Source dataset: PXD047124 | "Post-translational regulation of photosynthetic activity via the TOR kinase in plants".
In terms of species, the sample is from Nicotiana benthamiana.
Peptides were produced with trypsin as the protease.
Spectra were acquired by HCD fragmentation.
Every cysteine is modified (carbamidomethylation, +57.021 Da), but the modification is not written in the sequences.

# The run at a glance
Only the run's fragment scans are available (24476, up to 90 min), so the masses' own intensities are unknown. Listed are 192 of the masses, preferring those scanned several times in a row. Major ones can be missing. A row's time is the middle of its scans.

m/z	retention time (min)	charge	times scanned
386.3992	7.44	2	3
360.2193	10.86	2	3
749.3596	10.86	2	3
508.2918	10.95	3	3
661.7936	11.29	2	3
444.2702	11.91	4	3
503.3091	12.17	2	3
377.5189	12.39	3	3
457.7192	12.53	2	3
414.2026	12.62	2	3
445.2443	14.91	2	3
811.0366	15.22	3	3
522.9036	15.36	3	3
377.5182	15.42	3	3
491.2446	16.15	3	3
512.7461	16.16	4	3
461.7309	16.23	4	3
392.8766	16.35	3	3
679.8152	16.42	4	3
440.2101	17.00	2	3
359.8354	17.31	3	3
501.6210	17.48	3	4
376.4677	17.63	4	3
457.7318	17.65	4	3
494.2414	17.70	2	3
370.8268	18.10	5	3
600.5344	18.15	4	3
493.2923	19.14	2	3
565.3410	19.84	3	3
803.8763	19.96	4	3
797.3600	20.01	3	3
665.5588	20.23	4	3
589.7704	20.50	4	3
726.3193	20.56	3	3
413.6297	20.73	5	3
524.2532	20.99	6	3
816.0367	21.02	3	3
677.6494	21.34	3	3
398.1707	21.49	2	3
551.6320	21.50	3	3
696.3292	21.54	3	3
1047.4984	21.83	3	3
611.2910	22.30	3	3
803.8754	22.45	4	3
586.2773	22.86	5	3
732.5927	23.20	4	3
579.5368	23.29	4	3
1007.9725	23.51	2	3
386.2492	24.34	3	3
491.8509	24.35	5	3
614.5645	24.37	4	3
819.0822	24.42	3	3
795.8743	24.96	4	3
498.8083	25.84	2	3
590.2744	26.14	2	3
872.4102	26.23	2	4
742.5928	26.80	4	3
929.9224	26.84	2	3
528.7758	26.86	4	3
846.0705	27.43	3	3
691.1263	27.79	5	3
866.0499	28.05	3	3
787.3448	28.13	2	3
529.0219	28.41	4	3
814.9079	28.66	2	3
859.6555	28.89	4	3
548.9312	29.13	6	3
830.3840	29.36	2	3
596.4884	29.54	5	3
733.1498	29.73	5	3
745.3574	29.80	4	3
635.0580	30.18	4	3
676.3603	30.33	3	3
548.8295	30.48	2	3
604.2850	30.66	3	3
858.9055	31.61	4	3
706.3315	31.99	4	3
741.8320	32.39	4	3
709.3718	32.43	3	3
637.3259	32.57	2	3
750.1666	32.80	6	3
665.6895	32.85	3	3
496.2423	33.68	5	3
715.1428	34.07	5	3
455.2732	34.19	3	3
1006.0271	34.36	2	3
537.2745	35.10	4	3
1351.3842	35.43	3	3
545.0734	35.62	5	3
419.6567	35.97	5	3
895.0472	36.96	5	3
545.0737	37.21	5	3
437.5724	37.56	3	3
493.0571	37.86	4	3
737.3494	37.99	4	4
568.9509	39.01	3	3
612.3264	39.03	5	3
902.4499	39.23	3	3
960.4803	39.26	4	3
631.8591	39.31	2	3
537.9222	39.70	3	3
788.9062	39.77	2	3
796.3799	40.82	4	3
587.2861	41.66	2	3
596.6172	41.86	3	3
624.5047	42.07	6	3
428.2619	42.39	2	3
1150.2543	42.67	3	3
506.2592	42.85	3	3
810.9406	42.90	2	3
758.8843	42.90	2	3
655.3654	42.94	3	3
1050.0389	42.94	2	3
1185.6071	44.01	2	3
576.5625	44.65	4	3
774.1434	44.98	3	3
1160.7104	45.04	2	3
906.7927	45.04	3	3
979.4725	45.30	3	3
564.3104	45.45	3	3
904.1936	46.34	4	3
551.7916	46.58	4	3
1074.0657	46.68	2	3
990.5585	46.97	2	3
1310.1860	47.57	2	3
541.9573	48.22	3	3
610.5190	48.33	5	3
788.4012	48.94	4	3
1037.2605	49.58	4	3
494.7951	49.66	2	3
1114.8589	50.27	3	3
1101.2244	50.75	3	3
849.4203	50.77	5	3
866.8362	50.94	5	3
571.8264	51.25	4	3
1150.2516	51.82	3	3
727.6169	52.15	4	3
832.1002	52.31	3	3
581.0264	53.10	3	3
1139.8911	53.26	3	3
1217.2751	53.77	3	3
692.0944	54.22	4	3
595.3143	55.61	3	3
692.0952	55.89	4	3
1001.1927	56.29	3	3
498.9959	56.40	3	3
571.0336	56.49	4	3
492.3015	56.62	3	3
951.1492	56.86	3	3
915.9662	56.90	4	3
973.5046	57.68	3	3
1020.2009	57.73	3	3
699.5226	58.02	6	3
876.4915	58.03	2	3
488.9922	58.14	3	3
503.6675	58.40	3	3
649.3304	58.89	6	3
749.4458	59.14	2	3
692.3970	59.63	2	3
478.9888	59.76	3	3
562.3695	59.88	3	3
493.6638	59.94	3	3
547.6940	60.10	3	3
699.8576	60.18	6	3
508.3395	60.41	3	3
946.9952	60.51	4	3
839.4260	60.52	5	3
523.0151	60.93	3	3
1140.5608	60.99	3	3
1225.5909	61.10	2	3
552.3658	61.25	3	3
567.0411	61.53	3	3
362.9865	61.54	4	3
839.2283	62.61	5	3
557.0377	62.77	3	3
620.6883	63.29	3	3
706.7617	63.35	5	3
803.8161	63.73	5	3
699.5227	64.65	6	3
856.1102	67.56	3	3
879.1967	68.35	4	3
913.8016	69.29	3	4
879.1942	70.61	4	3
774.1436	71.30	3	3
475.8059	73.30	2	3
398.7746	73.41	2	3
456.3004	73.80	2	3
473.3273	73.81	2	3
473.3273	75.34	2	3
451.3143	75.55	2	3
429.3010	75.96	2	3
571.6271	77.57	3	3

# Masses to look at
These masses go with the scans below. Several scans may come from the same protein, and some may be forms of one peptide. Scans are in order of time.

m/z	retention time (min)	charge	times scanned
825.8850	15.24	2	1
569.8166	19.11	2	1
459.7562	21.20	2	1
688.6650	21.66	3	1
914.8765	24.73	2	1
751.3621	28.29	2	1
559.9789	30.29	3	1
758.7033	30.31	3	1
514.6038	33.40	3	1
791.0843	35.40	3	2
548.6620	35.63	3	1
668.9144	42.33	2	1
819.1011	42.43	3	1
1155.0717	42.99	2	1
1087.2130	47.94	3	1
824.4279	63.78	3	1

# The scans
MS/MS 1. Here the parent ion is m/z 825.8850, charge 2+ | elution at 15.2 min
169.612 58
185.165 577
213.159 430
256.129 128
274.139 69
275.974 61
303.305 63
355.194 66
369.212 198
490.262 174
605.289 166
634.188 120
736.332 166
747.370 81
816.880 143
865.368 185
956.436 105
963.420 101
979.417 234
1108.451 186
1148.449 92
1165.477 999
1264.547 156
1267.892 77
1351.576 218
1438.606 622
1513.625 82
Plausible peptides:
1. IVSSVGENEMDSQQK	99%
From: Auxin transport protein BIG (LOC104234061, A0A1U7X4R9, Nicotiana sylvestris)
Explained peaks: {"490.26": "y4", "605.29": "y5", "736.33": "y6", "865.37": "y7", "979.42": "y8", "1108.45": "y9", "1165.48": "y10", "1264.55": "y11", "1351.58": "y12", "1438.61": "y13", "213.16": "b2", "1148.45": "y10-NH3", "369.21": "b4-H2O", "185.17": "a2", "816.88": "prec-H2O^2", "256.13": "VSS-H2O internal", "274.14": "VSS internal"}

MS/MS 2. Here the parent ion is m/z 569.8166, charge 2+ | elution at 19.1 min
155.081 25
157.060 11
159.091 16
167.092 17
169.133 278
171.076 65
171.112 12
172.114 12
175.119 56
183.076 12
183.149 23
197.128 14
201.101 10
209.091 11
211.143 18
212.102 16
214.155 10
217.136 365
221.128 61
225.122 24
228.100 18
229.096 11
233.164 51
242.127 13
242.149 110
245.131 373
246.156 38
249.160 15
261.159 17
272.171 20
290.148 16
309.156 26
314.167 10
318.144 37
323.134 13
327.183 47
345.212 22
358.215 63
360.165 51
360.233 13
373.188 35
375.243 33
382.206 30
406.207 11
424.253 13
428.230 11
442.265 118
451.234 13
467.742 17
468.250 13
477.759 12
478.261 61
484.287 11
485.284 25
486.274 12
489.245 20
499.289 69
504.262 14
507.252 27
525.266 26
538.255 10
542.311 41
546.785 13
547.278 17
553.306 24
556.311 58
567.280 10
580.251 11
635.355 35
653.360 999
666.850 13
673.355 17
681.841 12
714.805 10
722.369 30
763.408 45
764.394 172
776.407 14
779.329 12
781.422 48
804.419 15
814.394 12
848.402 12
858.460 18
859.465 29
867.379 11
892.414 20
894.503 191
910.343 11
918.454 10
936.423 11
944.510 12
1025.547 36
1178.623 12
Plausible peptides:
1. LMLQPGGPPTK	99%
From: Splicing factor U2af large subunit A-like isoform X4 (LOC104249367, A0A1U7YLU1, Nicotiana sylvestris)
Explained peaks: {"345.21": "y3", "442.27": "y4", "499.29": "y5", "556.31": "y6", "653.36": "y7", "327.18": "y7^2", "781.42": "y8", "894.50": "y9", "1025.55": "y10", "245.13": "b2", "358.22": "b3", "486.27": "b4", "424.25": "y4-H2O", "635.36": "y7-H2O", "763.41": "y8-H2O", "764.39": "y8-NH3", "382.21": "y8-H2O^2", "776.41": "b8-H2O", "217.14": "a2", "155.08": "PG internal", "212.10": "PGG internal", "214.16": "LQ-CO internal", "242.15": "LQ internal", "309.16": "PGGP internal", "373.19": "MLQ internal", "406.21": "PGGPP internal", "507.25": "PGGPPT internal"}

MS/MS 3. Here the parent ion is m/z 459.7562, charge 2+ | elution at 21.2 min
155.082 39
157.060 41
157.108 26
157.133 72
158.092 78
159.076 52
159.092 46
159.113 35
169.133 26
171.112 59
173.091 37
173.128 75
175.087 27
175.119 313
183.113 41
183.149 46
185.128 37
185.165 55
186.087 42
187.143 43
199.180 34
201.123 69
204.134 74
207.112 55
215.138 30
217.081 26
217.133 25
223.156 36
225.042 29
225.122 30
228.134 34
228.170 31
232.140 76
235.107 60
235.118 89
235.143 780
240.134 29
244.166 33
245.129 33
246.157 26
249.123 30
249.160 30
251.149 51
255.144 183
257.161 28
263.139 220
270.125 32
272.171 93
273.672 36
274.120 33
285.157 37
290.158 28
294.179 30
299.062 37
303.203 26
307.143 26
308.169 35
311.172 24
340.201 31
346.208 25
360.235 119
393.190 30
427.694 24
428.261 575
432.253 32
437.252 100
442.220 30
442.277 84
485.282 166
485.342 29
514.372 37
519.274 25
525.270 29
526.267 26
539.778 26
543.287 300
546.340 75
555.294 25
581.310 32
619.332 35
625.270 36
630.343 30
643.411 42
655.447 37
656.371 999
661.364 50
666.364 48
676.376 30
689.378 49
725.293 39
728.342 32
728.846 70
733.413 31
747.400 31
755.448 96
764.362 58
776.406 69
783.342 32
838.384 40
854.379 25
Plausible peptides:
1. YVLDGVPR	99%
From: 3-phosphoshikimate 1-carboxyvinyltransferase 1, chloroplastic (EPSPS-1, P23981, Nicotiana tabacum) (or a close relative)
Explained peaks: {"175.12": "y1", "272.17": "y2", "428.26": "y4", "543.29": "y5", "656.37": "y6", "263.14": "b2", "157.11": "y1-H2O", "158.09": "y1-NH3", "255.14": "y2-NH3", "245.13": "b2-H2O", "235.14": "a2"}

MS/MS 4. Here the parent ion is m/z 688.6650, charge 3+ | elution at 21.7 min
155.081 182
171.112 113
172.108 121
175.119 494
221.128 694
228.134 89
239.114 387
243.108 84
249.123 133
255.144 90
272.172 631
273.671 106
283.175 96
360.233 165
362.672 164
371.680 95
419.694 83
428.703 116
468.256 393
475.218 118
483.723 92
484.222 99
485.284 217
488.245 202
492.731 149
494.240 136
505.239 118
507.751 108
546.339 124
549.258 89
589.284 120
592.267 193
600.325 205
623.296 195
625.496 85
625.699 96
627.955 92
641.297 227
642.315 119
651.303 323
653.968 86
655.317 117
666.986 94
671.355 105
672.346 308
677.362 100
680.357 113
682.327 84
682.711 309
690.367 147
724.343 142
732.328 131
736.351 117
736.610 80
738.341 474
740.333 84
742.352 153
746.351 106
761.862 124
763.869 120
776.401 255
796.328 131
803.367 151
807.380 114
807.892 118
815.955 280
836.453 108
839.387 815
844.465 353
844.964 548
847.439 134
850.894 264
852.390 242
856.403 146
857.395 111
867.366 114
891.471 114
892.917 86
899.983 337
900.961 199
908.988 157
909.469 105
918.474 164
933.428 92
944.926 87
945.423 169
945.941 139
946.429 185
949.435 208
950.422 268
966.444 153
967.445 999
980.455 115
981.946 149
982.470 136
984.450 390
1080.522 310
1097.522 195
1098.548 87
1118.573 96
Plausible peptides:
1. HTPGTFTNQLQTSYSEPR	99%
From: Small ribosomal subunit protein uS2 (LOC104237409, A0A1U7XTQ8, Nicotiana sylvestris)
Explained peaks: {"175.12": "y1", "272.17": "y2", "488.25": "y4", "651.30": "y5", "738.34": "y6", "839.39": "y7", "967.45": "y8", "484.22": "y8^2", "1080.52": "y9", "239.11": "b2", "494.24": "b5", "641.30": "b6", "742.35": "b7", "371.68": "b7^2", "856.40": "b8", "428.70": "b8^2", "984.45": "b9", "492.73": "b9^2", "1097.52": "b10", "945.42": "b17^2", "255.14": "y2-NH3", "949.44": "y8-H2O", "950.42": "y8-NH3", "475.22": "y8-H2O^2", "623.30": "b6-H2O", "724.34": "b7-H2O", "362.67": "b7-H2O^2", "419.69": "b8-H2O^2", "966.44": "b9-H2O", "483.72": "b9-H2O^2", "655.32": "b12-NH3^2", "155.08": "PG internal", "221.13": "TF-CO internal", "243.11": "NQ internal", "249.12": "TF internal"}

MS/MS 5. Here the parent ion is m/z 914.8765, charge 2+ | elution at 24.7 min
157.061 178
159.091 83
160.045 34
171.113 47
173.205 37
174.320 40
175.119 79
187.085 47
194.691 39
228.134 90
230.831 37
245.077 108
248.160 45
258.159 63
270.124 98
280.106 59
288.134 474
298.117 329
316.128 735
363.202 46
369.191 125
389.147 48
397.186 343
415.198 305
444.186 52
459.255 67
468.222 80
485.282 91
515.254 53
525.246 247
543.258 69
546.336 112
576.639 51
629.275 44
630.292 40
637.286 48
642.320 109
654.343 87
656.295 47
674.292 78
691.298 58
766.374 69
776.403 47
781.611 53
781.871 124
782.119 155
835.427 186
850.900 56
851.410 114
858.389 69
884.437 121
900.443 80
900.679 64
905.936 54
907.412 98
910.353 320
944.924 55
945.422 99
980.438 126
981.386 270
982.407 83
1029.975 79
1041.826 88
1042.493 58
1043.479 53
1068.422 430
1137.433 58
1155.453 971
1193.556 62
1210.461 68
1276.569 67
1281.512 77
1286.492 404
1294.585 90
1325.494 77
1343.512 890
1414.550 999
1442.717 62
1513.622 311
Plausible peptides: no reliable match

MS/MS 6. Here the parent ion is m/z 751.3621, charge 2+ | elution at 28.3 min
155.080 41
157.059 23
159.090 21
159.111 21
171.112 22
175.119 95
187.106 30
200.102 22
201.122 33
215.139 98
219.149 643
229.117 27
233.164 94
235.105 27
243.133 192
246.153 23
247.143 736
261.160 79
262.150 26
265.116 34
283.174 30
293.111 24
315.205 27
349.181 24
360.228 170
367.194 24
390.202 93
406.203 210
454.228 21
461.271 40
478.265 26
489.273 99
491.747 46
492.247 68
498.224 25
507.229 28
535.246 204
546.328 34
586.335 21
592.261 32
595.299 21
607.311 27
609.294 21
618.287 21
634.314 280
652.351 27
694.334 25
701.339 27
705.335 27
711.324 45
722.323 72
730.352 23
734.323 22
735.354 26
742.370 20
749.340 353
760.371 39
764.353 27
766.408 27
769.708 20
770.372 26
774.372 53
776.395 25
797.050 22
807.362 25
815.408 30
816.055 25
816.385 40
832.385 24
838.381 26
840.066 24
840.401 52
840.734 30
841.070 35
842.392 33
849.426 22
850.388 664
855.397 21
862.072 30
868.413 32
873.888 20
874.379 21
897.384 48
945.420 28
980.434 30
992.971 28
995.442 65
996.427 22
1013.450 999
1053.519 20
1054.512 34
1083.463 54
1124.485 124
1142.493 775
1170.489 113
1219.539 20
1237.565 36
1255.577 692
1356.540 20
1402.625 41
Plausible peptides:
1. VFLEYTDVEGSSR	99%
From: Splicing factor U2af large subunit A-like isoform X4 (LOC104249367, A0A1U7YLU1, Nicotiana sylvestris)
Explained peaks: {"175.12": "y1", "262.15": "y2", "349.18": "y3", "406.20": "y4", "535.25": "y5", "634.31": "y6", "749.34": "y7", "850.39": "y8", "1013.45": "y9", "507.23": "y9^2", "1142.49": "y10", "1255.58": "y11", "247.14": "b2", "360.23": "b3", "489.27": "b4", "868.41": "b7", "832.39": "y8-H2O", "995.44": "y9-H2O", "996.43": "y9-NH3", "498.22": "y9-H2O^2", "1124.49": "y10-H2O", "1237.57": "y11-H2O", "219.15": "a2", "201.12": "VE-CO internal", "215.14": "LE-CO internal", "229.12": "VE internal", "233.16": "FL-CO internal", "243.13": "LE internal", "261.16": "FL internal", "265.12": "YT internal", "293.11": "EY internal", "390.20": "FLE internal"}
Further peaks fit a co-eluting peptide: FSVSGEGEGDATYGK (2+, m/z 752.33): b2 235.11, y3 367.19, y7 711.32, y11 1083.46, y12 1170.49

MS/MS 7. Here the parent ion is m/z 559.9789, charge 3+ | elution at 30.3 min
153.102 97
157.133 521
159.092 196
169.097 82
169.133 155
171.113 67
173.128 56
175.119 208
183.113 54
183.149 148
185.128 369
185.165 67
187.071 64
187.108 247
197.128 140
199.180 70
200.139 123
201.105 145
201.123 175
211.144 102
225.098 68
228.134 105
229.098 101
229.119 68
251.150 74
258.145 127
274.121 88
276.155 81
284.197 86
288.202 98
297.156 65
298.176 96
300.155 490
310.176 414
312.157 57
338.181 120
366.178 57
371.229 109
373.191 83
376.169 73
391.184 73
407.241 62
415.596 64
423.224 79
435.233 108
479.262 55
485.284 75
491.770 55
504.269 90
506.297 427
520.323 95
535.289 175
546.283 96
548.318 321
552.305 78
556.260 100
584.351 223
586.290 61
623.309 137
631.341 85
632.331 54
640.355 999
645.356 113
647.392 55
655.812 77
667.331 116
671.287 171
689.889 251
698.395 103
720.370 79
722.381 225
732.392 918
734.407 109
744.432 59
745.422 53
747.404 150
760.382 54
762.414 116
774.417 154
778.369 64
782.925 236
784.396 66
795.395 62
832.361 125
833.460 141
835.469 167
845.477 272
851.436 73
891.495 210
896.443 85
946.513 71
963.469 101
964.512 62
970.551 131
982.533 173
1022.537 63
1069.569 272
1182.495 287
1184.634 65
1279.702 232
Plausible peptides:
1. IADVPLSHLPEPVYK	99%
From: Uncharacterized protein LOC104230414 (LOC104230414, A0A1U7X4X5, Nicotiana sylvestris)
Explained peaks: {"310.18": "y2", "506.30": "y4", "732.39": "y6", "845.48": "y7", "982.53": "y8", "491.77": "y8^2", "1069.57": "y9", "535.29": "y9^2", "1279.70": "y11", "640.36": "y11^2", "689.89": "y12^2", "747.40": "y13^2", "782.93": "y14^2", "185.13": "b2", "300.16": "b3", "157.13": "a2", "169.13": "VP-CO internal", "173.13": "LS-CO internal", "183.11": "LS-H2O internal", "183.15": "PL-CO internal", "187.07": "AD internal", "197.13": "VP internal", "201.12": "LS internal", "211.14": "PL internal", "225.10": "SH internal", "251.15": "HL internal", "298.18": "PLS internal", "312.16": "DVP internal", "338.18": "LSH internal", "423.22": "PEPV internal", "435.23": "PLSH internal", "548.32": "PLSHL internal", "586.29": "PEPVY internal"}

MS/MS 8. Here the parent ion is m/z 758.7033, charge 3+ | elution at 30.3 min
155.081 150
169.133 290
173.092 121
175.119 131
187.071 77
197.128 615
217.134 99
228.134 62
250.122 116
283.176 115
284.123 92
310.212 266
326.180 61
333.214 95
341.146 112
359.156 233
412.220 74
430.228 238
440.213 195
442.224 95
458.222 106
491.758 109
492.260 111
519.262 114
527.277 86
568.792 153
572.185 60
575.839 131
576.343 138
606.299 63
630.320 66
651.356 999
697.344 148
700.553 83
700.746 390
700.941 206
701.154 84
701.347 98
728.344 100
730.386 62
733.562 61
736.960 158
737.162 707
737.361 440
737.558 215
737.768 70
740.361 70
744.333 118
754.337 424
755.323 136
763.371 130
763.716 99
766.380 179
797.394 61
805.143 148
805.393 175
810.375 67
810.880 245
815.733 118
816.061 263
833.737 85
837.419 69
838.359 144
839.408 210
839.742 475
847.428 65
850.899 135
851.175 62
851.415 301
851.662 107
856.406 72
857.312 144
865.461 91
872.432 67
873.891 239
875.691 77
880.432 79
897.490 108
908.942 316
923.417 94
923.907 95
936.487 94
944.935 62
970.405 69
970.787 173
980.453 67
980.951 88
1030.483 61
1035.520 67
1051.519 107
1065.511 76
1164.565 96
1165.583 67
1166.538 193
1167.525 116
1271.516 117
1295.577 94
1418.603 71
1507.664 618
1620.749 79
Plausible peptides:
1. ATEGVPVLPDEDDAVDPHLER	99%
From: FACT complex subunit SSRP1 (LOC104247767, A0A1U7YDG5, Nicotiana sylvestris)
Explained peaks: {"175.12": "y1", "651.36": "y5", "326.18": "y5^2", "766.38": "y6", "865.46": "y7", "936.49": "y8", "1051.52": "y9", "1166.54": "y10", "1295.58": "y11", "1507.66": "y13", "754.34": "y13^2", "1620.75": "y14", "810.88": "y14^2", "908.94": "y16^2", "173.09": "b2", "359.16": "b4", "458.22": "b5", "847.43": "y7-H2O", "851.42": "y15-H2O^2", "155.08": "b2-H2O", "284.12": "b3-H2O", "341.15": "b4-H2O", "440.21": "b5-H2O", "430.23": "a5", "310.21": "PVL internal", "572.19": "PDEDD internal"}

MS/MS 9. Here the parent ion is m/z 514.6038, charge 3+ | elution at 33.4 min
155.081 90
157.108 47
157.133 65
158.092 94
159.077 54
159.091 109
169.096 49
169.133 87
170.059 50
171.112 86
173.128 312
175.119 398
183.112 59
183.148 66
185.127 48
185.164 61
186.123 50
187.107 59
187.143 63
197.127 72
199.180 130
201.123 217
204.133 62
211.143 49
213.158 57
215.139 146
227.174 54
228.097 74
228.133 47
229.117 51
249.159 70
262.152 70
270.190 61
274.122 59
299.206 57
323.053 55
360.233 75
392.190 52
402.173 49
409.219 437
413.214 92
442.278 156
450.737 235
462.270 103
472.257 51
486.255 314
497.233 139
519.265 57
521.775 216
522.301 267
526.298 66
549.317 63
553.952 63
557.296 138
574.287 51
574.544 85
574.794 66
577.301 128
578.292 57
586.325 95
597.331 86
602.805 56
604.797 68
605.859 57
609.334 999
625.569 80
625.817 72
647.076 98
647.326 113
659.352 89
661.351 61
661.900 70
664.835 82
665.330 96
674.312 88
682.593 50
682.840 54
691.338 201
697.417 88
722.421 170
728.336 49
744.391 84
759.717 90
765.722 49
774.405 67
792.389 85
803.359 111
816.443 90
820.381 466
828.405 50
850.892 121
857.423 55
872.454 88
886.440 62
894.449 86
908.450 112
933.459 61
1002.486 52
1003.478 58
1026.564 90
Plausible peptides:
1. KGLYDNELSLFSR	99%
From: Uncharacterized protein LOC104218649 (LOC104218649, A0A1U7VRC5, Nicotiana sylvestris)
Explained peaks: {"175.12": "y1", "262.15": "y2", "409.22": "y3", "522.30": "y4", "609.33": "y5", "722.42": "y6", "186.12": "b2", "299.21": "b3", "462.27": "b4", "577.30": "b5", "691.34": "b6", "820.38": "b7", "933.46": "b8", "157.11": "y1-H2O", "158.09": "y1-NH3", "392.19": "y3-NH3", "169.10": "b2-NH3", "674.31": "b6-NH3", "803.36": "b7-NH3", "1002.49": "b9-H2O", "1003.48": "b9-NH3", "792.39": "a7"}

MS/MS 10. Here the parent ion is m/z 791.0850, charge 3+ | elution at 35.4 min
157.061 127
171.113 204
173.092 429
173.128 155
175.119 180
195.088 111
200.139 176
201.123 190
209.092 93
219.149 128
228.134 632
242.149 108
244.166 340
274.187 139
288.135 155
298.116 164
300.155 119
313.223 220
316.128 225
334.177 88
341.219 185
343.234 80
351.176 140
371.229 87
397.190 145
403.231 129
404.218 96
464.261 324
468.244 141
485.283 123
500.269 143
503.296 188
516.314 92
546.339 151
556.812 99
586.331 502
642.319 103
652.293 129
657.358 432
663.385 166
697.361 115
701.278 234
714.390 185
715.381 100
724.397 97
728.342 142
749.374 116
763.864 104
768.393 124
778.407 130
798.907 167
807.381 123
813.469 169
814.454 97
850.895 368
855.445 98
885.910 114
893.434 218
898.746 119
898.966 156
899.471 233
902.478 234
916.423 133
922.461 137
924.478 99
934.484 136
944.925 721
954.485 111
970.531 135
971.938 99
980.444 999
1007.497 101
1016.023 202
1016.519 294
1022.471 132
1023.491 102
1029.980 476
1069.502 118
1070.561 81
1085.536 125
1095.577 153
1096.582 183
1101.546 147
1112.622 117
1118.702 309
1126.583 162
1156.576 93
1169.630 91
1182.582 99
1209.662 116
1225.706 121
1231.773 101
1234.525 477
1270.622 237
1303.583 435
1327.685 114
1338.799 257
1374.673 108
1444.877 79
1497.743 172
Plausible peptides:
1. AVGIYASLVNINAYHQPGVEAGK	99%
From: Glucose-6-phosphate isomerase (LOC104220853, A0A1U7W784, Nicotiana sylvestris)
Explained peaks: {"404.22": "y4", "657.36": "y7", "922.46": "y9", "1085.54": "y10", "1156.58": "y11", "1270.62": "y12", "1497.74": "y14", "749.37": "y14^2", "798.91": "y15^2", "855.45": "y16^2", "898.97": "y17^2", "934.48": "y18^2", "1016.02": "y19^2", "171.11": "b2", "228.13": "b3", "341.22": "b4", "768.39": "y8-NH3", "1007.50": "y19-NH3^2", "970.53": "b10-H2O", "200.14": "a3", "313.22": "a4", "899.47": "y17^2 isotope", "1016.52": "y19^2 isotope"}

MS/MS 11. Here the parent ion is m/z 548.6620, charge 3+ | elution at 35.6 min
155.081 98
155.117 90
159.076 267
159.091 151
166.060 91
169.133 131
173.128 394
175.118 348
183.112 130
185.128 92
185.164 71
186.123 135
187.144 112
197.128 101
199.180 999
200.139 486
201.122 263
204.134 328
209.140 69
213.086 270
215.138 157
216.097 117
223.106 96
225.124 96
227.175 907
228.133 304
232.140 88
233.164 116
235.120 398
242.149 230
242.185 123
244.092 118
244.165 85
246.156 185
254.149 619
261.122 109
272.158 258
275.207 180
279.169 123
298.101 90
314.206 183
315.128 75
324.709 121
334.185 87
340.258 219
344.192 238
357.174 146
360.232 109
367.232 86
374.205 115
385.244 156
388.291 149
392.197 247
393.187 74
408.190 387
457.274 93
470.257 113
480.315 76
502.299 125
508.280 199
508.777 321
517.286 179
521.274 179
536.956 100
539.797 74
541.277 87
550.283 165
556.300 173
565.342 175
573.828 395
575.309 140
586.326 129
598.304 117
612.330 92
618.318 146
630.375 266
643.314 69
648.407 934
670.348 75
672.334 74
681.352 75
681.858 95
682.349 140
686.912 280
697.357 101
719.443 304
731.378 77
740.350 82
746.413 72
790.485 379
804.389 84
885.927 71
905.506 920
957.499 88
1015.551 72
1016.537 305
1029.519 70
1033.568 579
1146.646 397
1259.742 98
Plausible peptides:
1. ASILLLQDAAPYLKK	99%
From: Tropinone reductase-like 3 (LOC107788737, A0A1S3ZNT6, Nicotiana tabacum)
Explained peaks: {"275.21": "y2", "388.29": "y3", "648.41": "y5", "324.71": "y5^2", "719.44": "y6", "790.49": "y7", "905.51": "y8", "1033.57": "y9", "517.29": "y9^2", "1146.65": "y10", "573.83": "y10^2", "1259.74": "y11", "630.38": "y11^2", "686.91": "y12^2", "159.08": "b2", "272.16": "b3", "385.24": "b4", "1015.55": "y9-H2O", "1016.54": "y9-NH3", "508.28": "y9-H2O^2", "508.78": "y9-NH3^2", "254.15": "b3-H2O", "367.23": "b4-H2O", "480.32": "b5-H2O", "244.17": "a3", "314.21": "SIL internal", "315.13": "QDA internal", "340.26": "ILL internal", "357.17": "LQD internal", "374.21": "PYL internal", "470.26": "LLQD internal", "502.30": "PYLK internal"}

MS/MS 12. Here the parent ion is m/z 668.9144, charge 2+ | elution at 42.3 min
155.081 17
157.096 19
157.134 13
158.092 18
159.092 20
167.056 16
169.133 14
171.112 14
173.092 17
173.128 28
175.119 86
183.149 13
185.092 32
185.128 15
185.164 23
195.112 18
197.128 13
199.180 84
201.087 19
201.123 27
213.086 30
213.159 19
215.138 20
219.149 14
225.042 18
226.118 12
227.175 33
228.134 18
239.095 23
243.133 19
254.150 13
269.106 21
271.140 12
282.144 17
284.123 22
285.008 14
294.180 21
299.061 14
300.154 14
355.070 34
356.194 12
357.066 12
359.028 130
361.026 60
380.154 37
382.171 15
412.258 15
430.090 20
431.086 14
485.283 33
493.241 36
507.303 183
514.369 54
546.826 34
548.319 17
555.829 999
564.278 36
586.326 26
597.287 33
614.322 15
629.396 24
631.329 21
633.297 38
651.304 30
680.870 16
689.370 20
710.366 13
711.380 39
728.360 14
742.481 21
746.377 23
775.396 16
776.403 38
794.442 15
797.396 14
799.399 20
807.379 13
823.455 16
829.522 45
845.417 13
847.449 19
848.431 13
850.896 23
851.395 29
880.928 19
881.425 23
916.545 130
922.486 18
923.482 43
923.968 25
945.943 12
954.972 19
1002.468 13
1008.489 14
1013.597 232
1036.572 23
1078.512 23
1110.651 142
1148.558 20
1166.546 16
Plausible peptides:
1. LIPPSSLDLLLR	99%
From: Uncharacterized protein LOC104230414 (LOC104230414, A0A1U7X4X5, Nicotiana sylvestris)
Explained peaks: {"175.12": "y1", "514.37": "y4", "629.40": "y5", "742.48": "y6", "916.55": "y8", "1013.60": "y9", "507.30": "y9^2", "1110.65": "y10", "555.83": "y10^2", "227.18": "b2", "823.46": "b8", "158.09": "y1-NH3", "546.83": "y10-H2O^2", "199.18": "a2", "157.10": "PS-CO internal", "173.13": "SL-CO internal", "185.09": "PS internal", "195.11": "PP internal", "201.12": "SL internal", "282.14": "PPS internal", "597.29": "PPSSLD internal"}

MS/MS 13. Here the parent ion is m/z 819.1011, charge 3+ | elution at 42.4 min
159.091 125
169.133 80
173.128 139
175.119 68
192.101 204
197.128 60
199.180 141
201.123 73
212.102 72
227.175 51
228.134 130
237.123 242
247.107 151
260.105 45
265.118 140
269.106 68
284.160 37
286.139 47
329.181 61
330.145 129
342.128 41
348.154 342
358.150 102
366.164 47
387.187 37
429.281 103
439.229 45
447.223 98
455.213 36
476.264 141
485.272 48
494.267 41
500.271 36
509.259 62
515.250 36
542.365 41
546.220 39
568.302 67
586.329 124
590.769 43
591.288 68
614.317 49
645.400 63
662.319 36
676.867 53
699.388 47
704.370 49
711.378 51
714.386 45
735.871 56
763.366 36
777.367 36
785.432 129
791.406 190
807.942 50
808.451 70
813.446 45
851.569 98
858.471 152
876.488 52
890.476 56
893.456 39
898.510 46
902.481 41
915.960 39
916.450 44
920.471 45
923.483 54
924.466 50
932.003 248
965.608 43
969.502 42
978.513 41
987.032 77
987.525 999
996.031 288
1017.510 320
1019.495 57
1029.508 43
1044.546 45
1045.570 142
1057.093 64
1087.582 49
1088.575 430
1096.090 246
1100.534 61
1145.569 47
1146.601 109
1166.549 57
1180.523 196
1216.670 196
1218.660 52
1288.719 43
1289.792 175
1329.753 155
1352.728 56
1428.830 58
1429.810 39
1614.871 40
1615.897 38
Plausible peptides:
1. YTTVQFTGEVLKTPVSLDMLGR	99%
From: Vacuolar proton pump subunit B (LOC104232107, A0A1U7WY29, Nicotiana sylvestris)
Explained peaks: {"175.12": "y1", "476.26": "y4", "591.29": "y5", "704.37": "y6", "791.41": "y7", "890.48": "y8", "987.53": "y9", "494.27": "y9^2", "1088.58": "y10", "1216.67": "y11", "1329.75": "y12", "1428.83": "y13", "1614.87": "y15", "807.94": "y15^2", "858.47": "y16^2", "932.00": "y17^2", "996.03": "y18^2", "1045.57": "y19^2", "1096.09": "y20^2", "265.12": "b2", "366.16": "b3", "923.48": "y17-NH3^2", "987.03": "y18-H2O^2", "1087.58": "y20-NH3^2", "247.11": "b2-H2O", "348.15": "b3-H2O", "447.22": "b4-H2O", "237.12": "a2", "169.13": "PV-CO internal", "173.13": "TV-CO internal", "197.13": "PV internal", "201.12": "TV internal", "228.13": "VQ internal", "284.16": "PVS internal", "286.14": "GEV internal", "329.18": "TVQ internal", "387.19": "TGEV internal", "808.45": "y15^2 isotope"}

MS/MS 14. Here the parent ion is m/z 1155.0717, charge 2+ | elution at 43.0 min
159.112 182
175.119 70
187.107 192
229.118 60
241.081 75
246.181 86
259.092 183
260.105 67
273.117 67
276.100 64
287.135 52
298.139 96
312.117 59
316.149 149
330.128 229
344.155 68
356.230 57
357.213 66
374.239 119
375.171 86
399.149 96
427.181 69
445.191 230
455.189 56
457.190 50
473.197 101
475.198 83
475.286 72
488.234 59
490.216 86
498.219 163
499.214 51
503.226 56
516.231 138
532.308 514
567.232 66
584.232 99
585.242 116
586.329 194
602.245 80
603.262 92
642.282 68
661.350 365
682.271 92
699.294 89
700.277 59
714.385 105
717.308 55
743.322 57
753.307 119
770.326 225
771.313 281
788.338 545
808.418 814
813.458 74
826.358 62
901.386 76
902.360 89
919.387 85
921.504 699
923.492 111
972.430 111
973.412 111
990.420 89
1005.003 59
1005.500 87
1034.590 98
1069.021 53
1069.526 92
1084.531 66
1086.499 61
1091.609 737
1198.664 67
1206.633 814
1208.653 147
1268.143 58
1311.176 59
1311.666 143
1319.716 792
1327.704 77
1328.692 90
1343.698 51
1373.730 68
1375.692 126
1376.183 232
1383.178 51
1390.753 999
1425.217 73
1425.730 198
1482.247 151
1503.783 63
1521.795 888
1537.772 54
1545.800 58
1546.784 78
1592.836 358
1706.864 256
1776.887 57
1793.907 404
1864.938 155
Plausible peptides:
1. SVEEASNAMALDGIIFEGTQVK	99%
From: Splicing factor U2af large subunit A-like isoform X4 (LOC104249367, A0A1U7YLU1, Nicotiana sylvestris)
Explained peaks: {"246.18": "y2", "374.24": "y3", "475.29": "y4", "532.31": "y5", "661.35": "y6", "808.42": "y7", "921.50": "y8", "1034.59": "y9", "1091.61": "y10", "1206.63": "y11", "1319.72": "y12", "1390.75": "y13", "1521.80": "y14", "1592.84": "y15", "1706.86": "y16", "1793.91": "y17", "1864.94": "y18", "187.11": "b2", "316.15": "b3", "445.19": "b4", "516.23": "b5", "603.26": "b6", "717.31": "b7", "788.34": "b8", "919.39": "b9", "990.42": "b10", "356.23": "y3-H2O", "357.21": "y3-NH3", "1373.73": "y13-NH3", "1503.78": "y14-H2O", "1776.89": "y17-NH3", "298.14": "b3-H2O", "427.18": "b4-H2O", "498.22": "b5-H2O", "699.29": "b7-H2O", "700.28": "b7-NH3", "770.33": "b8-H2O", "771.31": "b8-NH3", "902.36": "b9-NH3", "159.11": "a2", "488.23": "a5", "229.12": "VE internal", "241.08": "EE-H2O internal", "259.09": "EE internal", "273.12": "ASN internal", "287.14": "GTQ internal", "312.12": "EEA-H2O internal", "330.13": "EEA internal", "344.16": "ASNA internal"}

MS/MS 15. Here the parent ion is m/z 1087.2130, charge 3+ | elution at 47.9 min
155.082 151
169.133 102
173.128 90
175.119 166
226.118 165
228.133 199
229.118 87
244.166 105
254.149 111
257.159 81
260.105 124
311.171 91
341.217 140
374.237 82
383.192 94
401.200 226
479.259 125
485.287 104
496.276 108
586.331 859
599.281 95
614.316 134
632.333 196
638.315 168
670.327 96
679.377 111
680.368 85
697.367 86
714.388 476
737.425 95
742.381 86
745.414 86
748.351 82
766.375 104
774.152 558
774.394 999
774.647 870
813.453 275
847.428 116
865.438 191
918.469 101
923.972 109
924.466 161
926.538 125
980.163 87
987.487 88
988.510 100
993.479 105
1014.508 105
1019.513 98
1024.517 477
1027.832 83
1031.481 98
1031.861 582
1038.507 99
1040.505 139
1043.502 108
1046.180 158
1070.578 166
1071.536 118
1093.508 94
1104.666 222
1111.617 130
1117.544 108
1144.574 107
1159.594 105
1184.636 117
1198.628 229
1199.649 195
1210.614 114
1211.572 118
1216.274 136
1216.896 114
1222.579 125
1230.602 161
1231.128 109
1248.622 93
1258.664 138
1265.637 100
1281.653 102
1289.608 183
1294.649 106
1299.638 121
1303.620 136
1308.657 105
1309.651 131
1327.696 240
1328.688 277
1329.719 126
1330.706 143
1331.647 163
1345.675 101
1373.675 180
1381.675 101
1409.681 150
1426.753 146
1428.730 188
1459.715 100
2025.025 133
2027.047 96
Plausible peptides:
1. VSPGVGVGGSDLEGIVKDMSDGTYTVSYIVQK selected as M+2	85%
From: Serine/arginine repetitive matrix protein 2 (LOC104225048, A0A1U7W500, Nicotiana sylvestris)
Explained peaks: {"374.24": "y3", "244.17": "y4^2", "737.43": "y6", "1258.66": "y11", "1373.68": "y12", "1231.13": "y22^2", "1331.65": "y25^2", "1409.68": "y27^2", "1211.57": "b14", "257.16": "y2-H2O", "1184.64": "y10-NH3", "1222.58": "y22-NH3^2", "1265.64": "y23-H2O^2", "1294.65": "y24-NH3^2", "479.26": "b6-H2O"}

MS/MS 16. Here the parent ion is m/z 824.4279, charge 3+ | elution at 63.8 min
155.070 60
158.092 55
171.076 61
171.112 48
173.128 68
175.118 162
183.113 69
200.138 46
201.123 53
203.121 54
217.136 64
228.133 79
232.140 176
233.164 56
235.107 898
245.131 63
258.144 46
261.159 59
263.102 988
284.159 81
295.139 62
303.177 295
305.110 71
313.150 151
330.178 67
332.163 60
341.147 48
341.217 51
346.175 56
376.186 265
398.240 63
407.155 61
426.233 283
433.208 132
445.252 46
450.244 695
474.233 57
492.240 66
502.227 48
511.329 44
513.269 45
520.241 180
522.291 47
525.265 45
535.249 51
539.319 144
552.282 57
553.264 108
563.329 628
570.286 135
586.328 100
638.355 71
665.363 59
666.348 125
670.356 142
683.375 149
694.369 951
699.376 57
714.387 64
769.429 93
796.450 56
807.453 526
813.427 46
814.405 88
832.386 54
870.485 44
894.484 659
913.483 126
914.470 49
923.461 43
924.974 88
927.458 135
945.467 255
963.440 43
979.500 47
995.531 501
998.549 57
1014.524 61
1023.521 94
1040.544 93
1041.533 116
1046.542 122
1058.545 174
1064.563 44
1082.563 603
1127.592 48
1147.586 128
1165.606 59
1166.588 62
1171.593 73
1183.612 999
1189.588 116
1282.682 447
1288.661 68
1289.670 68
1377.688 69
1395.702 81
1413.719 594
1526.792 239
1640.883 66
Plausible peptides:
1. DFIGSPTNLIMVTSTSLMLFAGR	99%
From: Photosystem I reaction center subunit psaK, chloroplastic (LOC104235699, A0A1U7XDS8, Nicotiana sylvestris)
Explained peaks: {"175.12": "y1", "232.14": "y2", "303.18": "y3", "450.24": "y4", "563.33": "y5", "694.37": "y6", "807.45": "y7", "894.48": "y8", "995.53": "y9", "1082.56": "y10", "1183.61": "y11", "1282.68": "y12", "1413.72": "y13", "1526.79": "y14", "263.10": "b2", "376.19": "b3", "433.21": "b4", "520.24": "b5", "832.39": "b8", "945.47": "b9", "1058.55": "b10", "1189.59": "b11", "1288.66": "b12", "158.09": "y1-NH3", "1064.56": "y10-H2O", "1165.61": "y11-H2O", "1166.59": "y11-NH3", "1395.70": "y13-H2O", "502.23": "b5-H2O", "927.46": "b9-H2O", "1040.54": "b10-H2O", "1041.53": "b10-NH3", "235.11": "a2", "171.11": "IG internal", "173.13": "VT-CO internal", "183.11": "VT-H2O internal", "200.14": "NL-CO internal", "201.12": "VT internal", "217.14": "IM-CO internal", "228.13": "NL internal", "233.16": "FI-CO internal", "245.13": "IM internal", "258.14": "IGS internal", "261.16": "FI internal", "295.14": "PTN-H2O internal", "313.15": "PTN internal", "332.16": "MVT internal", "341.22": "NLI internal", "426.23": "PTNL internal", "539.32": "PTNLI internal", "670.36": "PTNLIM internal", "1289.67": "b12 isotope"}

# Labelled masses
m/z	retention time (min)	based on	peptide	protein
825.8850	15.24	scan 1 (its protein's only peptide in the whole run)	IVSSVGENEMDSQQK	Auxin transport protein BIG (A0A1U7X4R9) (rests on one peptide)
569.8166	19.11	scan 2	LMLQPGGPPTK	Splicing factor U2af large subunit A-like isoform X4 (A0A1U7YLU1)
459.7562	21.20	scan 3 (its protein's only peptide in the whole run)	YVLDGVPR	EPSPS-1 (or a close relative) (rests on one peptide)
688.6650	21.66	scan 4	HTPGTFTNQLQTSYSEPR	Small ribosomal subunit protein uS2 (A0A1U7XTQ8)
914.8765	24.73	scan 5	unknown	-
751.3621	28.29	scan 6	VFLEYTDVEGSSR	Splicing factor U2af large subunit A-like isoform X4 (A0A1U7YLU1)
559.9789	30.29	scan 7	IADVPLSHLPEPVYK	Uncharacterized protein LOC104230414 (A0A1U7X4X5)
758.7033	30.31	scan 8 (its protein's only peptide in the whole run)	ATEGVPVLPDEDDAVDPHLER	FACT complex subunit SSRP1 (A0A1U7YDG5) (rests on one peptide)
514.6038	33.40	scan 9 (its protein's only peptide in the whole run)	KGLYDNELSLFSR	Uncharacterized protein LOC104218649 (A0A1U7VRC5) (rests on one peptide)
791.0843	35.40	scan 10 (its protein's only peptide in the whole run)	AVGIYASLVNINAYHQPGVEAGK	Glucose-6-phosphate isomerase (A0A1U7W784) (rests on one peptide)
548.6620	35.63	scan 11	ASILLLQDAAPYLKK	Tropinone reductase-like 3 (A0A1S3ZNT6)
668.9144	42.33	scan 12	LIPPSSLDLLLR	Uncharacterized protein LOC104230414 (A0A1U7X4X5)
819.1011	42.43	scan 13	YTTVQFTGEVLKTPVSLDMLGR	Vacuolar proton pump subunit B (A0A1U7WY29)
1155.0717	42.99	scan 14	SVEEASNAMALDGIIFEGTQVK	Splicing factor U2af large subunit A-like isoform X4 (A0A1U7YLU1)
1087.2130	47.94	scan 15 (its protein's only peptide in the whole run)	VSPGVGVGGSDLEGIVKDMSDGTYTVSYIVQK selected as M+2	Serine/arginine repetitive matrix protein 2 (A0A1U7W500) (rests on one peptide)
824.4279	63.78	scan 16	DFIGSPTNLIMVTSTSLMLFAGR	Photosystem I reaction center subunit psaK, chloroplastic (A0A1U7XDS8)

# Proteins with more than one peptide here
- Scans 2, 6 and 14: 3 peptides of Splicing factor U2af large subunit A-like isoform X4 (LOC104249367, A0A1U7YLU1, Nicotiana sylvestris). These scans cover residues 353-374, 520-530 and 587-599 of its 631 residues.
- Scans 7 and 12: 2 peptides of Uncharacterized protein LOC104230414 (LOC104230414, A0A1U7X4X5, Nicotiana sylvestris). These scans cover residues 198-212 and 372-383 of its 587 residues.